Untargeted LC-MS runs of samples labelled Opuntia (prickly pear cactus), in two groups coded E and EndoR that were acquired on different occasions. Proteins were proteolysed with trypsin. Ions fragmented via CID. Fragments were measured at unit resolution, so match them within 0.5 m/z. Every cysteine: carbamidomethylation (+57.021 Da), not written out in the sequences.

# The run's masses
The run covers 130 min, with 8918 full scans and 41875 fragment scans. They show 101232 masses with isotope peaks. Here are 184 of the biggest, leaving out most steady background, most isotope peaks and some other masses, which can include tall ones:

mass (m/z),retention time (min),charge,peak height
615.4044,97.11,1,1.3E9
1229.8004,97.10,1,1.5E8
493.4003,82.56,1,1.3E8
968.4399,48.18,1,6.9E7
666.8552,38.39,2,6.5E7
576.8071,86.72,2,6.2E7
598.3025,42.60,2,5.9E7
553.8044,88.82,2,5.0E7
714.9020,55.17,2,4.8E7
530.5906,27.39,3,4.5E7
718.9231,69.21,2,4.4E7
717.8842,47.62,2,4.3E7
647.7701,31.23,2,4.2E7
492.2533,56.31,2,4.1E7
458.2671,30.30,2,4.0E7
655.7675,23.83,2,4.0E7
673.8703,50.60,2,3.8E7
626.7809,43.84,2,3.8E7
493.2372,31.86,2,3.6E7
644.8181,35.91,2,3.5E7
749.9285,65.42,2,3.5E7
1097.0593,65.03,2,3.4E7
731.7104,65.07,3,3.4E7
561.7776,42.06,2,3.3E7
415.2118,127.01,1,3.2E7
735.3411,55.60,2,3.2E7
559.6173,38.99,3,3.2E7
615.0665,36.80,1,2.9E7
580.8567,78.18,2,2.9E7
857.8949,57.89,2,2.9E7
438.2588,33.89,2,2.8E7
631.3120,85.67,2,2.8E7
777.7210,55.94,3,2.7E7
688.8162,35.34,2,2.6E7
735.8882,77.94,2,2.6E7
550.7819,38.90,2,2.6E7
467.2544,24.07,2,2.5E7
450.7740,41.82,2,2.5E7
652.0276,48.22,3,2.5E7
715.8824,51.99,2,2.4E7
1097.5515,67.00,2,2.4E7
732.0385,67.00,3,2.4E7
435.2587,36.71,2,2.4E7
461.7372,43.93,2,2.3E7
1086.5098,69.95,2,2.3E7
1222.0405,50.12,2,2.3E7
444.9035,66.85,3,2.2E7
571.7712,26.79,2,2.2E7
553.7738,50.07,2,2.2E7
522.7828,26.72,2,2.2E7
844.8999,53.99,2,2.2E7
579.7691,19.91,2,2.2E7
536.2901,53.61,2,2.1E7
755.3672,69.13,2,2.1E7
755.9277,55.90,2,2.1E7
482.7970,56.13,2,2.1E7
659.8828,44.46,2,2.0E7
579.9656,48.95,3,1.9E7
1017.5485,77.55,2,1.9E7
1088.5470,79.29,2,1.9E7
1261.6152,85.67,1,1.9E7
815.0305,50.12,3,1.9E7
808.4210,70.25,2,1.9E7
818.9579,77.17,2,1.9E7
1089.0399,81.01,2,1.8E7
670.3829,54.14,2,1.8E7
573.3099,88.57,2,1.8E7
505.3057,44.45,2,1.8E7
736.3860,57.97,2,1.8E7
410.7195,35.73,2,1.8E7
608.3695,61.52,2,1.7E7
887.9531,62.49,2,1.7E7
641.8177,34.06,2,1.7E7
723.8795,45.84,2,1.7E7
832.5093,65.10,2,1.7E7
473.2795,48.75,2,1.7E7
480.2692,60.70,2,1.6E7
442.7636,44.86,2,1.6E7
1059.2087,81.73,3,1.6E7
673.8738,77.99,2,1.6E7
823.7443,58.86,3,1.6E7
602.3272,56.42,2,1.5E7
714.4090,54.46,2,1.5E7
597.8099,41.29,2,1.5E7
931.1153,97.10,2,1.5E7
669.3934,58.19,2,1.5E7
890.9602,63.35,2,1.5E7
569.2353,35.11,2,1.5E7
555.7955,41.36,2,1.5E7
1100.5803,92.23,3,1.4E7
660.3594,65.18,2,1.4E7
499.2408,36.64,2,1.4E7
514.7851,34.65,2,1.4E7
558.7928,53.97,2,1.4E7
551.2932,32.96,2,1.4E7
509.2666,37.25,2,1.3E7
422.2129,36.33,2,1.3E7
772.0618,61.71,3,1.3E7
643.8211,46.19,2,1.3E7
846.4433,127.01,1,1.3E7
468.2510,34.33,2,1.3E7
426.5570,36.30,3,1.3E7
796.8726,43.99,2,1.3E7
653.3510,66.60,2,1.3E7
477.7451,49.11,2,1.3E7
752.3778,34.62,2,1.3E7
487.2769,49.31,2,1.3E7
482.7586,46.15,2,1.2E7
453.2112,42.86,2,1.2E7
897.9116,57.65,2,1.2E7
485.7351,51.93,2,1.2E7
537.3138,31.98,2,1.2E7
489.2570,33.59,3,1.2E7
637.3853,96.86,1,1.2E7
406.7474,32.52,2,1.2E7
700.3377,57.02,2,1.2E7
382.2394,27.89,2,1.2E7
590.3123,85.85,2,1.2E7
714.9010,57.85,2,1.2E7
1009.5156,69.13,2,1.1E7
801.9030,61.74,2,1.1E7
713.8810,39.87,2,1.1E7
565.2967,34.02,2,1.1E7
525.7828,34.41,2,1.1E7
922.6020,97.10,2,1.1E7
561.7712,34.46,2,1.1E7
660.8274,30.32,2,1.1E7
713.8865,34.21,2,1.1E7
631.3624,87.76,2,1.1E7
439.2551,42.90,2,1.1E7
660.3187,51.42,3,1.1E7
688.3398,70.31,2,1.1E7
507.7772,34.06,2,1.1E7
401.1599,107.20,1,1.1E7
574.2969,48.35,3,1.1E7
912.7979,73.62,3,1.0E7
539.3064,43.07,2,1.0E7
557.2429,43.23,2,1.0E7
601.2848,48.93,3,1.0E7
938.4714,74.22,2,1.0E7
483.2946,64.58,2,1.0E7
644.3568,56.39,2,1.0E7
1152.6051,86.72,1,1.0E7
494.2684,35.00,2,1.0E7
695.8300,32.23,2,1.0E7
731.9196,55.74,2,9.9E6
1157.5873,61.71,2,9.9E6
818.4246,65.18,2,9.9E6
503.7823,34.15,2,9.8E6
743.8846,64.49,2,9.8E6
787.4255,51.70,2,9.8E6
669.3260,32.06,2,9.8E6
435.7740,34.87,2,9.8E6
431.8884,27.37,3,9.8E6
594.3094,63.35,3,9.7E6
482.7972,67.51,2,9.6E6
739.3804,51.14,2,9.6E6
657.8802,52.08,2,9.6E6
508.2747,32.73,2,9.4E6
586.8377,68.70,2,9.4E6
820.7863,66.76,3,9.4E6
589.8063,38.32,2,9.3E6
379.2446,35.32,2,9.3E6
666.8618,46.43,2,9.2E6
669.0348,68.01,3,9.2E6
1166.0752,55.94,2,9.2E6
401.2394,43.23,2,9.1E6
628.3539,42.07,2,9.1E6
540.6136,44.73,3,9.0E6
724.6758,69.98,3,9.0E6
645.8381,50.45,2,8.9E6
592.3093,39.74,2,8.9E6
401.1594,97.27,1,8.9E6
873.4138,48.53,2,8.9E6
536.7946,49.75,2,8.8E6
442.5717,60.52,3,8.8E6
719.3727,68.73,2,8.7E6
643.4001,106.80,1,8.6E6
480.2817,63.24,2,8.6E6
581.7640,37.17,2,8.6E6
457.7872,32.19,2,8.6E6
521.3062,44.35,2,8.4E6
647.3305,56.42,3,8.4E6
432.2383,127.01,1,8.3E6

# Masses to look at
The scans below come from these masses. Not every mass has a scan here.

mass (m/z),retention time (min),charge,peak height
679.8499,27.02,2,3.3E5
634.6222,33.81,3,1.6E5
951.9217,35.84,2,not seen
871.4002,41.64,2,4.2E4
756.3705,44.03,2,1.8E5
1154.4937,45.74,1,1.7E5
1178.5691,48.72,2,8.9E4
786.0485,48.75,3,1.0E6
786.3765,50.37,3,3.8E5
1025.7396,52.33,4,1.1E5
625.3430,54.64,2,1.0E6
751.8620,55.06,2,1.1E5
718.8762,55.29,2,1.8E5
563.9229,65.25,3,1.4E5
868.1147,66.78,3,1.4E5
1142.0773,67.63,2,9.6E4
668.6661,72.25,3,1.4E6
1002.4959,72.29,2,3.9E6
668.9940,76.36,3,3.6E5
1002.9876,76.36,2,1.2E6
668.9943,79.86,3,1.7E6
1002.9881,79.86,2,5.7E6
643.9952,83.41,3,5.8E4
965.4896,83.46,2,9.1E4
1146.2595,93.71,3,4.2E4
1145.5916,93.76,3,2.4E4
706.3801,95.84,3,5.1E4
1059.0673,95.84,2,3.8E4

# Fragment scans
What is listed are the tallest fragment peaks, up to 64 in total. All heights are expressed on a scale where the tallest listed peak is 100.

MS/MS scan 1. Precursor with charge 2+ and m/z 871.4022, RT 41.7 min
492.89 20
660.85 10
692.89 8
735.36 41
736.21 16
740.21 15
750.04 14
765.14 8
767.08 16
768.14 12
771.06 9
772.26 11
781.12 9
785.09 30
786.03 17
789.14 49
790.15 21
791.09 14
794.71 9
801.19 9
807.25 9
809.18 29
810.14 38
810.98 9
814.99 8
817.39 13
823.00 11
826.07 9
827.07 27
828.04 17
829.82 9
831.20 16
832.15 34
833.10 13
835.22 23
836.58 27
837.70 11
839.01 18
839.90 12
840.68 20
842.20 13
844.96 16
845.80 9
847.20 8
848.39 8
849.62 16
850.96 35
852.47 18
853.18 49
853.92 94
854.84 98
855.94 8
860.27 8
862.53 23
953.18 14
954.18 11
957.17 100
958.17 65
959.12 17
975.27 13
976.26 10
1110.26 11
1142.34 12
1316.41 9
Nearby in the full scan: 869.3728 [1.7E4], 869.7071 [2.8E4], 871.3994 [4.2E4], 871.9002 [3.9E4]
Candidates, best first: none found

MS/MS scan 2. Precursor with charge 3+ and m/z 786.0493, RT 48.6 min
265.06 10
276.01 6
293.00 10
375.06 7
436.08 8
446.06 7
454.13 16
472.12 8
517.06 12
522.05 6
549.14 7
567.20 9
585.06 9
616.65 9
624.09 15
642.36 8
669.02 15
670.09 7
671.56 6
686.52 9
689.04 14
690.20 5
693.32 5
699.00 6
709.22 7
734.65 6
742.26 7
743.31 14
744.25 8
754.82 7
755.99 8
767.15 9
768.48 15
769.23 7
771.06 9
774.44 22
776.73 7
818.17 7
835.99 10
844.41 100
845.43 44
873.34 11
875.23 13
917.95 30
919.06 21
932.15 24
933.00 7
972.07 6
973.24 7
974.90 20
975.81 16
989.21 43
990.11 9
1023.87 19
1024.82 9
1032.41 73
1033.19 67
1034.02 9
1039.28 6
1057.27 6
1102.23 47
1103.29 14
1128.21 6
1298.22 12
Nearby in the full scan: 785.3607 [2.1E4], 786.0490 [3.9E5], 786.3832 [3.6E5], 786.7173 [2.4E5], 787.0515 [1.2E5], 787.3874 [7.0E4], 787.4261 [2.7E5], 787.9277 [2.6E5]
Candidates, best first: {"YEDNFDSNSNVVVAITPTDKK": "fairly high"}
Marked peaks: a2 at 265.06, b2 at 293.00, b4 at 522.05, b5 at 669.02, b5 iso1 at 670.09, y13++ at 686.52, y6 at 689.04, y6 iso1 at 690.20, b13++ at 742.26, y14++ at 743.31, b6-NH3 at 767.15, y16++ at 844.41, y8 at 873.34, y17++ at 917.95, y18++ or b18-H2O++ at 974.90, y19++ at 1032.41

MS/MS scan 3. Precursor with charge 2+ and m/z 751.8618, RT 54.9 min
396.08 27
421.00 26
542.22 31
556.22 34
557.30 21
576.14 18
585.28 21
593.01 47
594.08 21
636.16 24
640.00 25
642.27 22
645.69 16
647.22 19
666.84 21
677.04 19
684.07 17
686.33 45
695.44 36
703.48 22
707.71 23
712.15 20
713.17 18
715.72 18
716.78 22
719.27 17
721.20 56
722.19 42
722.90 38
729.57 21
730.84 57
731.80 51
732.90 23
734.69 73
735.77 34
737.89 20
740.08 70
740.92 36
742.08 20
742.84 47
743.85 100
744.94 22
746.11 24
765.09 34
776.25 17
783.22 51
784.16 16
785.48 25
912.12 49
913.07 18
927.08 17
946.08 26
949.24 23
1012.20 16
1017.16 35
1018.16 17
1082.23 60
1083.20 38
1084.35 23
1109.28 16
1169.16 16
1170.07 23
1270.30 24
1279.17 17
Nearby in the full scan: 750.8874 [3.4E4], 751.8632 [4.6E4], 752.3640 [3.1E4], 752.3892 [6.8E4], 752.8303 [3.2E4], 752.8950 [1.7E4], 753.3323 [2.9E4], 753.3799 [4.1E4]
Candidates, best first: unknown

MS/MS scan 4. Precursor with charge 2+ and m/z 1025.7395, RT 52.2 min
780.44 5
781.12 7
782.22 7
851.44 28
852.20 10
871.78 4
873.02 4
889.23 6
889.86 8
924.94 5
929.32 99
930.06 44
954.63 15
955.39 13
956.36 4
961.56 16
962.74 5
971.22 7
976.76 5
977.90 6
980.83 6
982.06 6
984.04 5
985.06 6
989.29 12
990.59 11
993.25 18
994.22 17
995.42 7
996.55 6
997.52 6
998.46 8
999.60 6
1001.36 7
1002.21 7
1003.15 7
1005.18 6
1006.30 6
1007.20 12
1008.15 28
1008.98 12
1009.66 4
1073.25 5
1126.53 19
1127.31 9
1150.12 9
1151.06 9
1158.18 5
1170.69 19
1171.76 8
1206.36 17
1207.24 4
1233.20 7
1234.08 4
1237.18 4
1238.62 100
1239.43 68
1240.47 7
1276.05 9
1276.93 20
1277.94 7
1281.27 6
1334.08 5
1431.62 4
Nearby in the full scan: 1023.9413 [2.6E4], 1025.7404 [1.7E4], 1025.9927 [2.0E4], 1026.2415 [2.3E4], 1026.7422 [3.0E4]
Candidates, best first: unidentified

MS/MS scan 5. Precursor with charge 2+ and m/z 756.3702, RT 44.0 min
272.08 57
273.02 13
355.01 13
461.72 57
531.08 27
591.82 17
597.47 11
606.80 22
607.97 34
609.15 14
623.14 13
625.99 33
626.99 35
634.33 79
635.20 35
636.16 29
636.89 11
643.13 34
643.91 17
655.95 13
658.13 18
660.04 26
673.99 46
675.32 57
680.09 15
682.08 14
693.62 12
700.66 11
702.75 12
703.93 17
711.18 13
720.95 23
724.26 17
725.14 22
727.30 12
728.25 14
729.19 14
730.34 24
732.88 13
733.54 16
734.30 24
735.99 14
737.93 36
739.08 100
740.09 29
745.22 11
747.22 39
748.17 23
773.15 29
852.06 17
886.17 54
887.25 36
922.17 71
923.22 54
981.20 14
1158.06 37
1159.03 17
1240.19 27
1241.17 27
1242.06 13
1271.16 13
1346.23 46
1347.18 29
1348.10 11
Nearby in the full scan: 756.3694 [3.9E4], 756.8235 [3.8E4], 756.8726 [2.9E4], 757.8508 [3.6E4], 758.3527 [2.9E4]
Candidates, best first: {"EDPQGVLLESGDPR": "fairly high"}
Marked peaks: y2 at 272.08, y5 at 531.08, b6-H2O at 607.97, b6 at 625.99, y12++ at 634.33, y6 at 660.04, b7 at 739.08, b7 iso1 at 740.09, precursor-H2O++ at 747.22, y7 at 773.15, b8 at 852.06, y8 at 886.17, y8 iso1 at 887.25, b9 at 981.20, b12 at 1240.19

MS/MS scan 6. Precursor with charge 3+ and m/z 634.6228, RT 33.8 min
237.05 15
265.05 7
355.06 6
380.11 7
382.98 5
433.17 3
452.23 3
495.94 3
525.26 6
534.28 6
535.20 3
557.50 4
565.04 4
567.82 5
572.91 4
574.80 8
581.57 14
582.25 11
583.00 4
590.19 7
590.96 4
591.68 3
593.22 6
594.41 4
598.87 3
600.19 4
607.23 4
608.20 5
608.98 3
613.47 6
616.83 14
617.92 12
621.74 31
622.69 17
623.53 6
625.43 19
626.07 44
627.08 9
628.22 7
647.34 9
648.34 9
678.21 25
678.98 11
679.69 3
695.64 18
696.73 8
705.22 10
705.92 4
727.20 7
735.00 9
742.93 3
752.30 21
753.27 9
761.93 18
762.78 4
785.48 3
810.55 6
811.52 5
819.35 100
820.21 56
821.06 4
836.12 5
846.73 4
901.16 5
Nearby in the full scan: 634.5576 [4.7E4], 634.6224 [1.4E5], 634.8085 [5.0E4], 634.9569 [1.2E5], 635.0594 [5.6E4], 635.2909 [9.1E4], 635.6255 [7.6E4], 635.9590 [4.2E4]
Candidates, best first: {"TYDLNFKEENNDGSQK": "high"}
Marked peaks: a2 at 237.05, b2 at 265.05, b3 at 380.11, y5 at 534.28, y10++ at 574.80, b5 at 607.23, y6 at 648.34, y12++ at 705.22, y13++ or b13-H2O++ at 761.93, y14++ at 819.35

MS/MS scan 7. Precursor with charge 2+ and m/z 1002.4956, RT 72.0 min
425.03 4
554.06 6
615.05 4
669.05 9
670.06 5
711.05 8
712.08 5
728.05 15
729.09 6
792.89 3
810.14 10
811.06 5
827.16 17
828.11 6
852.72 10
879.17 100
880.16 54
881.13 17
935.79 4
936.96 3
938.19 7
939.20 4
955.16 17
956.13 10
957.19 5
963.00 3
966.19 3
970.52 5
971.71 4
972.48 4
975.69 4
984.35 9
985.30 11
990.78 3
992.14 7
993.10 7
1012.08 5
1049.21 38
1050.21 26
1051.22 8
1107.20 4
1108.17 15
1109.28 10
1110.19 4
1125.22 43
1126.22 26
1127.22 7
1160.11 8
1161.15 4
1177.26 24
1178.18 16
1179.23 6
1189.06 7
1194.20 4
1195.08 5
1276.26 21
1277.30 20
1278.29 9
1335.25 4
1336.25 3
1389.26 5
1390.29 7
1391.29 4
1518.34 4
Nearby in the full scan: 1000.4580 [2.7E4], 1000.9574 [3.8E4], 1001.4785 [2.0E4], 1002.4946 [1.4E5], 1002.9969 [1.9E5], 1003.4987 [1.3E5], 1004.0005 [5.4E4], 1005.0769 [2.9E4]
Candidates, best first: {"NGEWQIVQGLPIDEYSR": "high"}
Marked peaks: y3 at 425.03, y4 at 554.06, b5 at 615.05, y5 at 669.05, y5 iso1 at 670.06, b6-NH3 at 711.05, b6 at 728.05, b6 iso1 at 729.09, b7-NH3 at 810.14, b7-NH3 iso1 at 811.06, b7 at 827.16, b7 iso1 at 828.11, y14++ at 852.72, y7 at 879.17, y7 iso1 at 880.16, b8-NH3 at 938.19, b8-NH3 iso1 at 939.20, b8 at 955.16, b8 iso1 at 956.13, y8 at 992.14, b9 at 1012.08, y9 at 1049.21, y9 iso1 at 1050.21, b10-H2O at 1107.20, b10-NH3 at 1108.17, b10-NH3 iso1 at 1109.28, b10 at 1125.22, b10 iso1 at 1126.22, y10 at 1177.26, y10 iso1 at 1178.18, y11 at 1276.26, y11 iso1 at 1277.30

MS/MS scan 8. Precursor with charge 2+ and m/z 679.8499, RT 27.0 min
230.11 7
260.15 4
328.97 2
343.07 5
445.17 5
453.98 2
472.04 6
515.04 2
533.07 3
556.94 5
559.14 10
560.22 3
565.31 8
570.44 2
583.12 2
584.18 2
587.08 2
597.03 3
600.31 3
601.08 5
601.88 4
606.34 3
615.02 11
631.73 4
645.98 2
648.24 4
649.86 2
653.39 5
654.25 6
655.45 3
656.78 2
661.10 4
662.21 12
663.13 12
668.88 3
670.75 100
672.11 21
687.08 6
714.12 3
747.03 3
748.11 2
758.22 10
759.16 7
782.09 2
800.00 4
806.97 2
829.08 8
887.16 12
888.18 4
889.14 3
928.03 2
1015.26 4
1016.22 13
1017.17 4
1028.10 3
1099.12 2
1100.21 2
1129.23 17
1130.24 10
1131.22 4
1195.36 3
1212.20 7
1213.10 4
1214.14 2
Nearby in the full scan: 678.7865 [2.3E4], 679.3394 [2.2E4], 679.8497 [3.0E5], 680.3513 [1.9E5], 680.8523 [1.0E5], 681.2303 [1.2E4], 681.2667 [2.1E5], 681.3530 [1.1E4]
Candidates, best first: {"TQLEEAQNNAIK": "high"}
Marked peaks: b2 at 230.11, y2 at 260.15, b3 at 343.07, y4 at 445.17, b4-H2O at 453.98, b4 at 472.04, y5 at 559.14, y5 iso1 at 560.22, y10++ at 565.31, b5-H2O at 583.12, b5-NH3 at 584.18, b5 at 601.08, b6-H2O at 654.25, precursor-H2O++ at 670.75, b6 at 672.11, y6 at 687.08, y7 at 758.22, b7-H2O at 782.09, b7 at 800.00, y8 at 887.16, y8 iso1 at 888.18, y9 at 1016.22, y9 iso1 at 1017.17, b9 at 1028.10, y10 at 1129.23, y10 iso1 at 1130.24, b11-NH3 at 1195.36, b11 at 1212.20, b11 iso1 at 1213.10

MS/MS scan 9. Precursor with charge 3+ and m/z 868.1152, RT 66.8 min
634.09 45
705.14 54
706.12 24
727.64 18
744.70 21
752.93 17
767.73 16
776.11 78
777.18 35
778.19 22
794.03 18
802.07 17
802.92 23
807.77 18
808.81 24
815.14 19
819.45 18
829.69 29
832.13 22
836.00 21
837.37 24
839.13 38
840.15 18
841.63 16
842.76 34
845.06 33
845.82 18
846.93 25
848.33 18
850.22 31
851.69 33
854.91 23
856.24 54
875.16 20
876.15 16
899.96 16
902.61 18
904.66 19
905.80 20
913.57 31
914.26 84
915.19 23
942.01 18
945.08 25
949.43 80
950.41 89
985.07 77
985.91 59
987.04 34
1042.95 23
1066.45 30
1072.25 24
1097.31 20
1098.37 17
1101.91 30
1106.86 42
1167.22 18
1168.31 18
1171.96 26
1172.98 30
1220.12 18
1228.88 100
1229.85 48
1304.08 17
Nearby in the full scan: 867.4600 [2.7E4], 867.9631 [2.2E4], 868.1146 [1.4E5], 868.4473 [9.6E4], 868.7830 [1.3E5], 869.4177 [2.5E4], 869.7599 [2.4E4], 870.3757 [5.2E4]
Candidates, best first: {"VVPNAGHSANEPGIAAELVAANEMLK": "medium"}
Marked peaks: y5 at 634.09, y6 at 705.14, y6 iso1 at 706.12, y7 at 776.11, y7 iso1 at 777.18, b17++ at 807.77, b9-H2O at 815.14, y8 at 875.16, b19++ at 914.26, b20++ at 949.43, b21++ at 985.07, y22++ or b23-H2O++ at 1097.31, b23++ at 1106.86, b24++ at 1171.96, b25++ at 1228.88

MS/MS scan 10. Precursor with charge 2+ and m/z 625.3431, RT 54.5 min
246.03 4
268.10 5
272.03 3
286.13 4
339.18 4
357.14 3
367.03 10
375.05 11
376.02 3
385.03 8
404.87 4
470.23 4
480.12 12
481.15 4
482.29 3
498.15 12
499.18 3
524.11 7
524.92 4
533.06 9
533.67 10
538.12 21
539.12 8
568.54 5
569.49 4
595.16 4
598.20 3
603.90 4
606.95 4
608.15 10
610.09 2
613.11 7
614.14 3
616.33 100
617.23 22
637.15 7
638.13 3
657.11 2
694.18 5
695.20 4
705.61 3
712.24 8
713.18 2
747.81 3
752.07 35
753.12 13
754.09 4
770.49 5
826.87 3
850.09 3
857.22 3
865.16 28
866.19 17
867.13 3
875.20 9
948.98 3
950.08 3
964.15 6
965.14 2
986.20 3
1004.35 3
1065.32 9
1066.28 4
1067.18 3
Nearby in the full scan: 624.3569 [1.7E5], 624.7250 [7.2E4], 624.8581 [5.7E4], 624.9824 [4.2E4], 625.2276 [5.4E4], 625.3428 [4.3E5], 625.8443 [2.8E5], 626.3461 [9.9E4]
Candidates, best first: {"LATVLDVYEAR": "high"}
Marked peaks: y2 at 246.03, b4-H2O at 367.03, y3 at 375.05, y3 iso1 at 376.02, b4 at 385.03, b5-H2O at 480.12, b5-H2O iso1 at 481.15, b5 at 498.15, b5 iso1 at 499.18, y9++ at 533.67, y4 at 538.12, y4 iso1 at 539.12, b6-H2O at 595.16, b6 at 613.11, b6 iso1 at 614.14, precursor-H2O++ at 616.33, y5 at 637.15, y5 iso1 at 638.13, b7-H2O at 694.18, b7 at 712.24, b7 iso1 at 713.18, y6 at 752.07, y6 iso1 at 753.12, b8-H2O at 857.22, y7 at 865.16, y7 iso1 at 866.19, b8 at 875.20, b9 at 1004.35, y9 at 1065.32, y9 iso1 at 1066.28

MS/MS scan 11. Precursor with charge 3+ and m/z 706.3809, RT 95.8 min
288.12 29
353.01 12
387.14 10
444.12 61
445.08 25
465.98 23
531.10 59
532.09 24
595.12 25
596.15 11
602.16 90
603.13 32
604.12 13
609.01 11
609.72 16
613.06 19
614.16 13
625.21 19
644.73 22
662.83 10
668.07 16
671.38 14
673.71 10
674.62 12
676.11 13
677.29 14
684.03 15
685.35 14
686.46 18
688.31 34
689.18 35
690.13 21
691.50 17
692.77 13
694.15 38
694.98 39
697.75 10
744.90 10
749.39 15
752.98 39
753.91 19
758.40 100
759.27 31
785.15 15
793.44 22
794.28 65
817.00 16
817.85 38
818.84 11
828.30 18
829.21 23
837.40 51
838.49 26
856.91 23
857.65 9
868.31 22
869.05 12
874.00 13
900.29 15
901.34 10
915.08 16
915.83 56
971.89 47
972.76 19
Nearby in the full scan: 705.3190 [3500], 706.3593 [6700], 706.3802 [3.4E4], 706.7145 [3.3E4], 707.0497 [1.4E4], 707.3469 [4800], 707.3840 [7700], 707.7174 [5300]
Candidates, best first: {"EQLLEASGELFANIASGVLR": "high"}
Marked peaks: y2 at 288.12, b3-H2O at 353.01, y3 at 387.14, y4 at 444.12, y4 iso1 at 445.08, y5 at 531.10, y5 iso1 at 532.09, b5-H2O at 595.12, b5-H2O iso1 at 596.15, y6 at 602.16, y6 iso1 at 603.13, b5 at 613.06, b12++ at 644.73, y13++ at 673.71, y15++ at 752.98, b14++ at 758.40, b15++ at 794.28, y16++ at 817.85, b8 at 828.30, y8 at 829.21, b16++ at 837.40, y17++ at 874.00, y9 at 900.29, y9 iso1 at 901.34, b18++ at 915.83, b19++ at 971.89

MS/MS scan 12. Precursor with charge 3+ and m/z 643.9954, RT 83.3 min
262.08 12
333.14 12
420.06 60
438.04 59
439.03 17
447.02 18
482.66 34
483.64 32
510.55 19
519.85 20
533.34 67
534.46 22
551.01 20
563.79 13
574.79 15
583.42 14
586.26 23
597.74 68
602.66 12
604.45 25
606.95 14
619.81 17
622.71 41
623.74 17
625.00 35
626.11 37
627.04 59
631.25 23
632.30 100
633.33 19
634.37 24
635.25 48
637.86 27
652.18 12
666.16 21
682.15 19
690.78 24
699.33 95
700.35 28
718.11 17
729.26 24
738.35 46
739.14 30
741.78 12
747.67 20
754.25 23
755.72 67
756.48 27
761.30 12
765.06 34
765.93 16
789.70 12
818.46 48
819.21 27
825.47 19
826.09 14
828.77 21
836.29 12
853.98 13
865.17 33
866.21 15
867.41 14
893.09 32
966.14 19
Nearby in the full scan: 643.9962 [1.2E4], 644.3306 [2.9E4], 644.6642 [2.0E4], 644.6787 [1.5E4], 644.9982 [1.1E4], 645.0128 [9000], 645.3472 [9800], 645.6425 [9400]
Candidates, best first: {"YLQNFVQATFNALSADK": "high"}
Marked peaks: y2 at 262.08, y3 at 333.14, y4 at 420.06, b8++ at 482.66, b9++ or y5 at 533.34, y11++ at 583.42, b10-H2O++ at 597.74, b10++ at 606.95, b5 at 666.16, b12++ at 699.33, y7 at 718.11, b13++ at 755.72, b6 at 765.06, b6 iso1 at 765.93, y8 at 865.17, y8 iso1 at 866.21, b7 at 893.09, y9 at 966.14

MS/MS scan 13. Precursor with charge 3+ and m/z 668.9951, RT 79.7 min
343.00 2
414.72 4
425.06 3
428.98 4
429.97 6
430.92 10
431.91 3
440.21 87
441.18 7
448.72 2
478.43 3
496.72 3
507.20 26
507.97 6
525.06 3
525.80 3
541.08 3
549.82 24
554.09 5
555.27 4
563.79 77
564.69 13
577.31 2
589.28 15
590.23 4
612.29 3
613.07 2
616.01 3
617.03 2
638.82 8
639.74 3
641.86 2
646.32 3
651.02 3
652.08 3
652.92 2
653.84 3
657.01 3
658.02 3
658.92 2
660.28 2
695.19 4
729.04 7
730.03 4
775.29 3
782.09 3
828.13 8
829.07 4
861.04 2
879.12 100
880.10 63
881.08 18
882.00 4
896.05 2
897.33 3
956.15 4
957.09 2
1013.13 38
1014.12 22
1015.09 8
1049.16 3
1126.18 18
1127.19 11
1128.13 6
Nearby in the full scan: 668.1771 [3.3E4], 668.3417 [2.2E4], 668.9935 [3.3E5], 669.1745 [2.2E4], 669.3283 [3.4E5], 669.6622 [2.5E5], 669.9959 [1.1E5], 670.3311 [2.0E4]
Relative to scan 7, this peptide measures about 0.99 Da heavier. The peaks in common include scan 7's y3, y4, y7 and y9.
Candidates, best first: {"N[Deamidated]GEWQIVQGLPIDEYSR": "fairly high", "NGEWQ[Deamidated]IVQGLPIDEYSR": "very low"}
Marked peaks (top candidate): y3 at 425.06, y7++ at 440.21, y8++ at 496.72, b9++ at 507.20, y9++ at 525.06, y4 at 554.09, b10++ at 563.79, y10++ at 589.28, b5 at 616.01, y11++ at 638.82, y5-H2O at 651.02, y12++ at 695.19, b6 at 729.04, b6 iso1 at 730.03, y6 at 782.09, b7 at 828.13, b7 iso1 at 829.07, y7 at 879.12, y7 iso1 at 880.10, b8 at 956.15, b8 iso1 at 957.09, b9 at 1013.13, b9 iso1 at 1014.12, y9 at 1049.16, b10 at 1126.18, b10 iso1 at 1127.19

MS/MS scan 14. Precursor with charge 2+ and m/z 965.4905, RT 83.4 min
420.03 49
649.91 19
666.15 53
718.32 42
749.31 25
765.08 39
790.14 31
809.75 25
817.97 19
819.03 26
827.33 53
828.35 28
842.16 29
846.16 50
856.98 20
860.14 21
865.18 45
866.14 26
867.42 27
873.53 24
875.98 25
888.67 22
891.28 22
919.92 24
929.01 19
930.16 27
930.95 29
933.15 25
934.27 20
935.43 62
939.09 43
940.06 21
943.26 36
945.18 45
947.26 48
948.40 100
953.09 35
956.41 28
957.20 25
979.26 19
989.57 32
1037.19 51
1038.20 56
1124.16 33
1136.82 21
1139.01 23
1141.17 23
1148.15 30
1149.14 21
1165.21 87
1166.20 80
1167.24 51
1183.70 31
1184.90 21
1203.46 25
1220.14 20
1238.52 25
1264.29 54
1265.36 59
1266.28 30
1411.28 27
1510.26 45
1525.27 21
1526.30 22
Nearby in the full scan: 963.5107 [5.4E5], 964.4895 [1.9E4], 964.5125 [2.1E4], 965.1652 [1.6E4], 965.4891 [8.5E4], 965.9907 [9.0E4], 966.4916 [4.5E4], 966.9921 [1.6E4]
Same neutral mass as scan 12, at another charge and at about the same time. The peaks in common include that scan's b5, b6, y4, y7 and y8.
Candidates, best first: {"YLQNFVQATFNALSADK": "high"}
Marked peaks: y4 at 420.03, b5 at 666.15, y7 at 718.32, b6 at 765.08, y15++ at 827.33, y8 at 865.18, y8 iso1 at 866.14, b7-NH3 at 875.98, precursor-H2O++ at 956.41, y10 at 1037.19, y11 at 1165.21, y11 iso1 at 1166.20, y12 at 1264.29, y13 at 1411.28, y14 at 1525.27, y14 iso1 at 1526.30

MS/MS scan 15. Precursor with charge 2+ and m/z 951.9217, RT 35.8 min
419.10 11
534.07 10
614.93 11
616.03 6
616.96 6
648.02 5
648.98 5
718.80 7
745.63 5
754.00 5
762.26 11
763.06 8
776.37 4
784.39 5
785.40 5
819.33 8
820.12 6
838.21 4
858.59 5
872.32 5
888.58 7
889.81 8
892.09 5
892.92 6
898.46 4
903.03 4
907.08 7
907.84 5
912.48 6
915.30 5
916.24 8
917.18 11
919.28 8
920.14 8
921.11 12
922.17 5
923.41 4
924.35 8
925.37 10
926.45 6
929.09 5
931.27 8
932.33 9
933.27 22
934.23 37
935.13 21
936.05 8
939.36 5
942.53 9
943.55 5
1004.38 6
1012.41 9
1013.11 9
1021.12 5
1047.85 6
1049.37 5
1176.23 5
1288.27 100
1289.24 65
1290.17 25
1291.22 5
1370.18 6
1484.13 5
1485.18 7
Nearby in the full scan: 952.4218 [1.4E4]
Candidates, best first: {"TYDLNFKEEN[Deamidated]NDGSQK": "low", "TYDLNFKEENN[Deamidated]DGSQK": "very low"}
Marked peaks (top candidate): y4 at 419.10, y5 at 534.07, y6 at 648.02, y13++ or b13-H2O++ at 762.26, precursor-H2O++ at 942.53, y9-NH3 at 1004.38

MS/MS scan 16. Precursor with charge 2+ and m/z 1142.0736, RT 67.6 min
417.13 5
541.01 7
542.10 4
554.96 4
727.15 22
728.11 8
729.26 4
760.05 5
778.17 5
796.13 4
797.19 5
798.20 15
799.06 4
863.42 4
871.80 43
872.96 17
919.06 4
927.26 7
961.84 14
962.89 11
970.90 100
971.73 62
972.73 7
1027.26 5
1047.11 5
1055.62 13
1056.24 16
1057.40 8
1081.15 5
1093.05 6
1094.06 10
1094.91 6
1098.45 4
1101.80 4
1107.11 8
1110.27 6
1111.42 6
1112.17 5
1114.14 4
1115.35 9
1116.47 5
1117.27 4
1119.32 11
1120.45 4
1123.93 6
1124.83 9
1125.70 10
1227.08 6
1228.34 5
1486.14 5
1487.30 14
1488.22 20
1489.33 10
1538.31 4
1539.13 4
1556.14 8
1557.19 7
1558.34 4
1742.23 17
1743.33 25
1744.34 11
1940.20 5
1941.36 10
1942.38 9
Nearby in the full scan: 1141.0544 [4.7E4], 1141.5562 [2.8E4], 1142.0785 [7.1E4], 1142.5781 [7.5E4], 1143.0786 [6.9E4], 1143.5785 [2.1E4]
Candidates, best first: {"TAGLPTPGTPYGGWEAPNVELR": "fairly high"}
Marked peaks: y3 at 417.13, b6 at 541.01, y6 at 727.15, y6 iso1 at 728.11, b9-H2O at 778.17, b9 at 796.13, y7 at 798.20, y7 iso1 at 799.06, y16++ at 871.80, y8 at 927.26, y18-H2O++ at 961.84, y18++ at 970.90, y19++ at 1027.26, y20++ at 1055.62, b11 at 1056.24, b11 iso1 at 1057.40, y13 at 1487.30

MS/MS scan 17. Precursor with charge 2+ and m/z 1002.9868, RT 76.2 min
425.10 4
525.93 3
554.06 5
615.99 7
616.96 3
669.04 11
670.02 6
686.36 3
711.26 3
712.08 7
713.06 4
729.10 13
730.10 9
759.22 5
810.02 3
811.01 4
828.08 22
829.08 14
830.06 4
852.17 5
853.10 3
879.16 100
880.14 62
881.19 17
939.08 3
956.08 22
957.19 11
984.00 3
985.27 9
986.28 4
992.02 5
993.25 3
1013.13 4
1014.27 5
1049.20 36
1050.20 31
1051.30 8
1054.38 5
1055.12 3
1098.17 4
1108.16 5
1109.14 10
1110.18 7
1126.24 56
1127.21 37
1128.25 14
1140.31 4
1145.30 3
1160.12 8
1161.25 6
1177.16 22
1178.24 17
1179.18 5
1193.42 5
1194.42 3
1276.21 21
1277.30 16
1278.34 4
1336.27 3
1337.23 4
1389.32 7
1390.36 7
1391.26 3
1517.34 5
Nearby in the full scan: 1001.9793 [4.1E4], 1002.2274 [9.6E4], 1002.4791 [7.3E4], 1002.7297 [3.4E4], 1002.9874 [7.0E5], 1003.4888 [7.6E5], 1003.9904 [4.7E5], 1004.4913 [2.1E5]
Same neutral mass as scan 13, at another charge, but 3 min earlier. Recurring here: scan 13's b7, b8, b9, b10, y3, y4, y7 and y9.
Candidates, best first: {"N[Deamidated]GEWQIVQGLPIDEYSR": "fairly high"}
Marked peaks: y3 at 425.10, y4 at 554.06, b5 at 615.99, b5 iso1 at 616.96, y5 at 669.04, y5 iso1 at 670.02, b6-NH3 at 712.08, b6-NH3 iso1 at 713.06, b6 at 729.10, y13++ at 759.22, b7-H2O at 810.02, b7-NH3 at 811.01, b7 at 828.08, b7 iso1 at 829.08, y14++ at 852.17, y7 at 879.16, y7 iso1 at 880.14, b8-NH3 at 939.08, b8 at 956.08, b8 iso1 at 957.19, a9 at 985.27, b9 at 1013.13, y9 at 1049.20, b10-H2O at 1108.16, b10-NH3 at 1109.14, b10-NH3 iso1 at 1110.18, b10 at 1126.24, b10 iso1 at 1127.21, y10-NH3 at 1160.12, y10-NH3 iso1 at 1161.25, y10 at 1177.16, y10 iso1 at 1178.24, y11 at 1276.21, y11 iso1 at 1277.30, b12 at 1336.27, y12 at 1389.32, y12 iso1 at 1390.36

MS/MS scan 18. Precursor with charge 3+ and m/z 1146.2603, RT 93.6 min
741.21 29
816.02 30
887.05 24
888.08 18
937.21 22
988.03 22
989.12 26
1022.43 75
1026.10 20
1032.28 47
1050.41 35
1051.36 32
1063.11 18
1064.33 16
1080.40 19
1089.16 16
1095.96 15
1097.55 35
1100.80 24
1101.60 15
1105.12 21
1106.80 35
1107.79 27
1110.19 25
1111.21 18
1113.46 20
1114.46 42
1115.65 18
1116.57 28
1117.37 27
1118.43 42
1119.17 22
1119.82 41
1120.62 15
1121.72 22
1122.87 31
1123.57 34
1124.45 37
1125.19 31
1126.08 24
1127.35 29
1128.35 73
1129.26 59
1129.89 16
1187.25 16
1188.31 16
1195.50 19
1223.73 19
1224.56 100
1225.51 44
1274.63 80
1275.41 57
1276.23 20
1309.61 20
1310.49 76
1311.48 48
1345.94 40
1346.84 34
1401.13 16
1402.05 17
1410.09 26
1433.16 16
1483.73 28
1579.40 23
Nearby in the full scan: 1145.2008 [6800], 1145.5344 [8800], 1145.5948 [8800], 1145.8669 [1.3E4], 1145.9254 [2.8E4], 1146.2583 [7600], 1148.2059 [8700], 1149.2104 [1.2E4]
Candidates, best first: {"DPEQM[Oxidation]QAATGTMDGIIDTVSAVHPLVPLTGLLK at M+2": "fairly high"}
Marked peaks: y18++ at 937.21, y20++ at 1022.43, y30+++ at 1032.28, y10 at 1050.41, b22++ at 1124.45, y24++ at 1224.56, y25++ at 1274.63, y26++ at 1310.49, y27++ at 1345.94, y28++ at 1410.09, y29++ at 1483.73, b31-H2O++ at 1579.40

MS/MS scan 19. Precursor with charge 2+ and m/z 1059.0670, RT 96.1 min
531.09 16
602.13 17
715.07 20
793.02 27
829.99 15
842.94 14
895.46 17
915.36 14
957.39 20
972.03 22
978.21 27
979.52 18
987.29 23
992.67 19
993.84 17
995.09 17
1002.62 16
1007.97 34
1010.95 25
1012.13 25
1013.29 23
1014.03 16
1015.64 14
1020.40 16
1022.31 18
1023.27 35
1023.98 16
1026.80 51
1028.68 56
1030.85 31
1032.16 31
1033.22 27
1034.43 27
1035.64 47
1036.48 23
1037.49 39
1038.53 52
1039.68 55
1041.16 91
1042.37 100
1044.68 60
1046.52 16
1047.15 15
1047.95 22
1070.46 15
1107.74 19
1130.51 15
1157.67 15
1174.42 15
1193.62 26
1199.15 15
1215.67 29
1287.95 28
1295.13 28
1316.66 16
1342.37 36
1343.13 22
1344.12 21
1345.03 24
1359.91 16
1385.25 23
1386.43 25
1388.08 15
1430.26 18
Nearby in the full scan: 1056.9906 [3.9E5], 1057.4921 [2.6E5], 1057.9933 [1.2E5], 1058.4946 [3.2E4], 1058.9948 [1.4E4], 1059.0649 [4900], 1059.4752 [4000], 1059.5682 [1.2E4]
Candidates, best first: {"EQLLEASGELFANIASGVLR": "fairly high"}
Marked peaks: b9 at 957.39, b10 at 1070.46

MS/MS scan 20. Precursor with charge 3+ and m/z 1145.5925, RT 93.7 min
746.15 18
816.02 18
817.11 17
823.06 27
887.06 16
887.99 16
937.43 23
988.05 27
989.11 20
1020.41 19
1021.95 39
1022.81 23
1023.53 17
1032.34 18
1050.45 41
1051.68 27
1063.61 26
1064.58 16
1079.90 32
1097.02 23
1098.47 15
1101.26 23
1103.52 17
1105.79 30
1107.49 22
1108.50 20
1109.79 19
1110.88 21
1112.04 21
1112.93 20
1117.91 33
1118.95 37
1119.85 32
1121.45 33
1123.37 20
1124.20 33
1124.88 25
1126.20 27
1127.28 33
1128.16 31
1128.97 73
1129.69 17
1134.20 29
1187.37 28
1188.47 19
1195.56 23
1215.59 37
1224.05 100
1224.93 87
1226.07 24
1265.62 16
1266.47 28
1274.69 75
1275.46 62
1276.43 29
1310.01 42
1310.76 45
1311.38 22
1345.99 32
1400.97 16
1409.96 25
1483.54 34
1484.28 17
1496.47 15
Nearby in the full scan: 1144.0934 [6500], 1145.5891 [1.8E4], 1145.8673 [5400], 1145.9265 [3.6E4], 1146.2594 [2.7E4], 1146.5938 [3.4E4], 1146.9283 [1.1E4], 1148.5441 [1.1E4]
Candidates, best first: {"DPEQM[Oxidation]QAATGTMDGIIDTVSAVHPLVPLTGLLK": "fairly high"}
Marked peaks: y16++ at 823.06, y18++ or b18-H2O++ at 937.43, y20++ at 1021.95, y10 at 1050.45, y21++ at 1079.90, y32+++ at 1107.49, b22++ at 1124.88, y23++ at 1195.56, y24++ at 1224.05, y25++ at 1274.69, y26++ at 1310.01, y27++ at 1345.99, y28++ at 1409.96, y29++ at 1483.54

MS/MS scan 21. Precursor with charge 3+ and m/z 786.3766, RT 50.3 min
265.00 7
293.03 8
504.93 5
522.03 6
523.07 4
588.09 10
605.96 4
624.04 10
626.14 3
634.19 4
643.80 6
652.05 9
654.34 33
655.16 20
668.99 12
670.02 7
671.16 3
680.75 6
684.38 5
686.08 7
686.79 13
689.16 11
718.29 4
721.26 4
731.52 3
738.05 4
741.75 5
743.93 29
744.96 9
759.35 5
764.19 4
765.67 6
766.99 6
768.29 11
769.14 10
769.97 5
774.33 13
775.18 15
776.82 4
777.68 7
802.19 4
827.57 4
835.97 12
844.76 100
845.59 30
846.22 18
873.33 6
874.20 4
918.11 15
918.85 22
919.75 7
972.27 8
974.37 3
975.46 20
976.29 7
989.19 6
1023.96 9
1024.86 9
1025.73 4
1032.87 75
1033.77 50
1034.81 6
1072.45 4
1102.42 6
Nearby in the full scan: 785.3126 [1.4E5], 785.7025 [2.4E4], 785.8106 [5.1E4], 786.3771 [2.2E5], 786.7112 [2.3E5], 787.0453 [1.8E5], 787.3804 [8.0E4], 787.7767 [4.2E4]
Against scan 2, the neutral mass is about 0.98 Da heavier. The peaks in common include that scan's b2, b4, b5, y6, y8, y13++, y16++ and y19++.
Candidates, best first: {"YEDNFDSNSN[Deamidated]VVVAITPTDKK": "low", "YEDNFDSN[Deamidated]SNVVVAITPTDKK": "very low", "YEDN[Deamidated]FDSNSNVVVAITPTDKK": "very low"}
Marked peaks (top candidate): a2 at 265.00, b2 at 293.03, b4-NH3 at 504.93, b4 at 522.03, y5 at 588.09, b5-NH3 at 652.05, b5 at 668.99, y13++ at 686.79, y6 at 689.16, y14++ at 743.93, y7 at 802.19, y16-H2O++ at 835.97, y16++ at 844.76, y8 at 873.33, y8 iso1 at 874.20, y17++ at 918.85, y9 at 972.27, y18++ or b18-H2O++ at 975.46, y19-H2O++ at 1023.96, y19++ at 1032.87

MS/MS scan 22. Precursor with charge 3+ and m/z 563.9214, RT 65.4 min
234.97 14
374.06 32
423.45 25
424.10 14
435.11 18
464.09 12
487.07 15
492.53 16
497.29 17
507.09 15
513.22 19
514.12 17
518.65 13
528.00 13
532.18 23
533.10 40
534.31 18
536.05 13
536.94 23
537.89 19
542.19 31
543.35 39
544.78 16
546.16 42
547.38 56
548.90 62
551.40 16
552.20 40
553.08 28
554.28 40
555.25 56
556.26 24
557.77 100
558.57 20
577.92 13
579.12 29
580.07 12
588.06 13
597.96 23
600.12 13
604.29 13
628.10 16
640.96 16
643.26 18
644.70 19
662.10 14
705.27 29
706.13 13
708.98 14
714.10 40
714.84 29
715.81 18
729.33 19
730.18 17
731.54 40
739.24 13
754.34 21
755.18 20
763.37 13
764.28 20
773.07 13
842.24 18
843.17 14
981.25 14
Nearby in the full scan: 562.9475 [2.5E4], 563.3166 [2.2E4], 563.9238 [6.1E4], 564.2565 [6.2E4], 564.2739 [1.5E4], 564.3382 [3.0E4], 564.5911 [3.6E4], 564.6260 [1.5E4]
Candidates, best first: none found

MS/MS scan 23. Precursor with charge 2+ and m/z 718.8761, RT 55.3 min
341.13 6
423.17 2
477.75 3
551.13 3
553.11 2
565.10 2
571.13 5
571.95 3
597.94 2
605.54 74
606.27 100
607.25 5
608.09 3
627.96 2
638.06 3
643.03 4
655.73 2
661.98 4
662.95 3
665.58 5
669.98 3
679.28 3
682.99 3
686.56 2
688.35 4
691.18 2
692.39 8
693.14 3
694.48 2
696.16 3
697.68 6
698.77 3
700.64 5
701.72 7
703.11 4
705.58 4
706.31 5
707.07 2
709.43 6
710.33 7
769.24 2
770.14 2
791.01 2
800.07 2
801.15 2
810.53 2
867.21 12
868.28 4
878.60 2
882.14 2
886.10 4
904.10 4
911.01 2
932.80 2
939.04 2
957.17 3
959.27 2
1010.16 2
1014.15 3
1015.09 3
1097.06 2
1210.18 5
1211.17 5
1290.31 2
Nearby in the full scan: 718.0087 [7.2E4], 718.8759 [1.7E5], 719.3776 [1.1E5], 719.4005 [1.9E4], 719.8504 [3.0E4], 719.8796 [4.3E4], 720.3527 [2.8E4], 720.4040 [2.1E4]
Candidates, best first: {"ILPVGASSFSEAMK": "high"}
Marked peaks: b6 at 551.13, y12++ at 606.27, b7 at 638.06, y8 at 886.10, y9 at 957.17, b10 at 959.27, y10 at 1014.15

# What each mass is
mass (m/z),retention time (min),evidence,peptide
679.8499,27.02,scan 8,TQLEEAQNNAIK
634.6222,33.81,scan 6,TYDLNFKEENNDGSQK
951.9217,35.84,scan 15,TYDLNFKEEN[Deamidated]NDGSQK (only a guess)
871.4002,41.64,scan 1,unknown
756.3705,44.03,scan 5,EDPQGVLLESGDPR
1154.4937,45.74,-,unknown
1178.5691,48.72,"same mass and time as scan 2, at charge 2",YEDNFDSNSNVVVAITPTDKK
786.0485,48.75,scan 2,YEDNFDSNSNVVVAITPTDKK
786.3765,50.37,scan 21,YEDNFDSNSN[Deamidated]VVVAITPTDKK (site uncertain)
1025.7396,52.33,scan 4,unknown
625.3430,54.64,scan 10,LATVLDVYEAR
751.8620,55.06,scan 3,unknown
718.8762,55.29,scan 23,ILPVGASSFSEAMK
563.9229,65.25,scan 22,unknown
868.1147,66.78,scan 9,VVPNAGHSANEPGIAAELVAANEMLK (uncertain)
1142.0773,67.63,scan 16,TAGLPTPGTPYGGWEAPNVELR
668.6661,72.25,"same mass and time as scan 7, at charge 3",NGEWQIVQGLPIDEYSR
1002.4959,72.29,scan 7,NGEWQIVQGLPIDEYSR
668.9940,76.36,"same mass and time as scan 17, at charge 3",N[Deamidated]GEWQIVQGLPIDEYSR
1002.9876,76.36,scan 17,N[Deamidated]GEWQIVQGLPIDEYSR
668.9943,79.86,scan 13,N[Deamidated]GEWQIVQGLPIDEYSR (site uncertain)
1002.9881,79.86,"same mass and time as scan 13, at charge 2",N[Deamidated]GEWQIVQGLPIDEYSR (site uncertain)
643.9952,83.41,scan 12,YLQNFVQATFNALSADK
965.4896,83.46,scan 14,YLQNFVQATFNALSADK
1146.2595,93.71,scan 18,DPEQM[Oxidation]QAATGTMDGIIDTVSAVHPLVPLTGLLK at M+2
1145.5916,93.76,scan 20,DPEQM[Oxidation]QAATGTMDGIIDTVSAVHPLVPLTGLLK
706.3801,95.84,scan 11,EQLLEASGELFANIASGVLR
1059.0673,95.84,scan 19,EQLLEASGELFANIASGVLR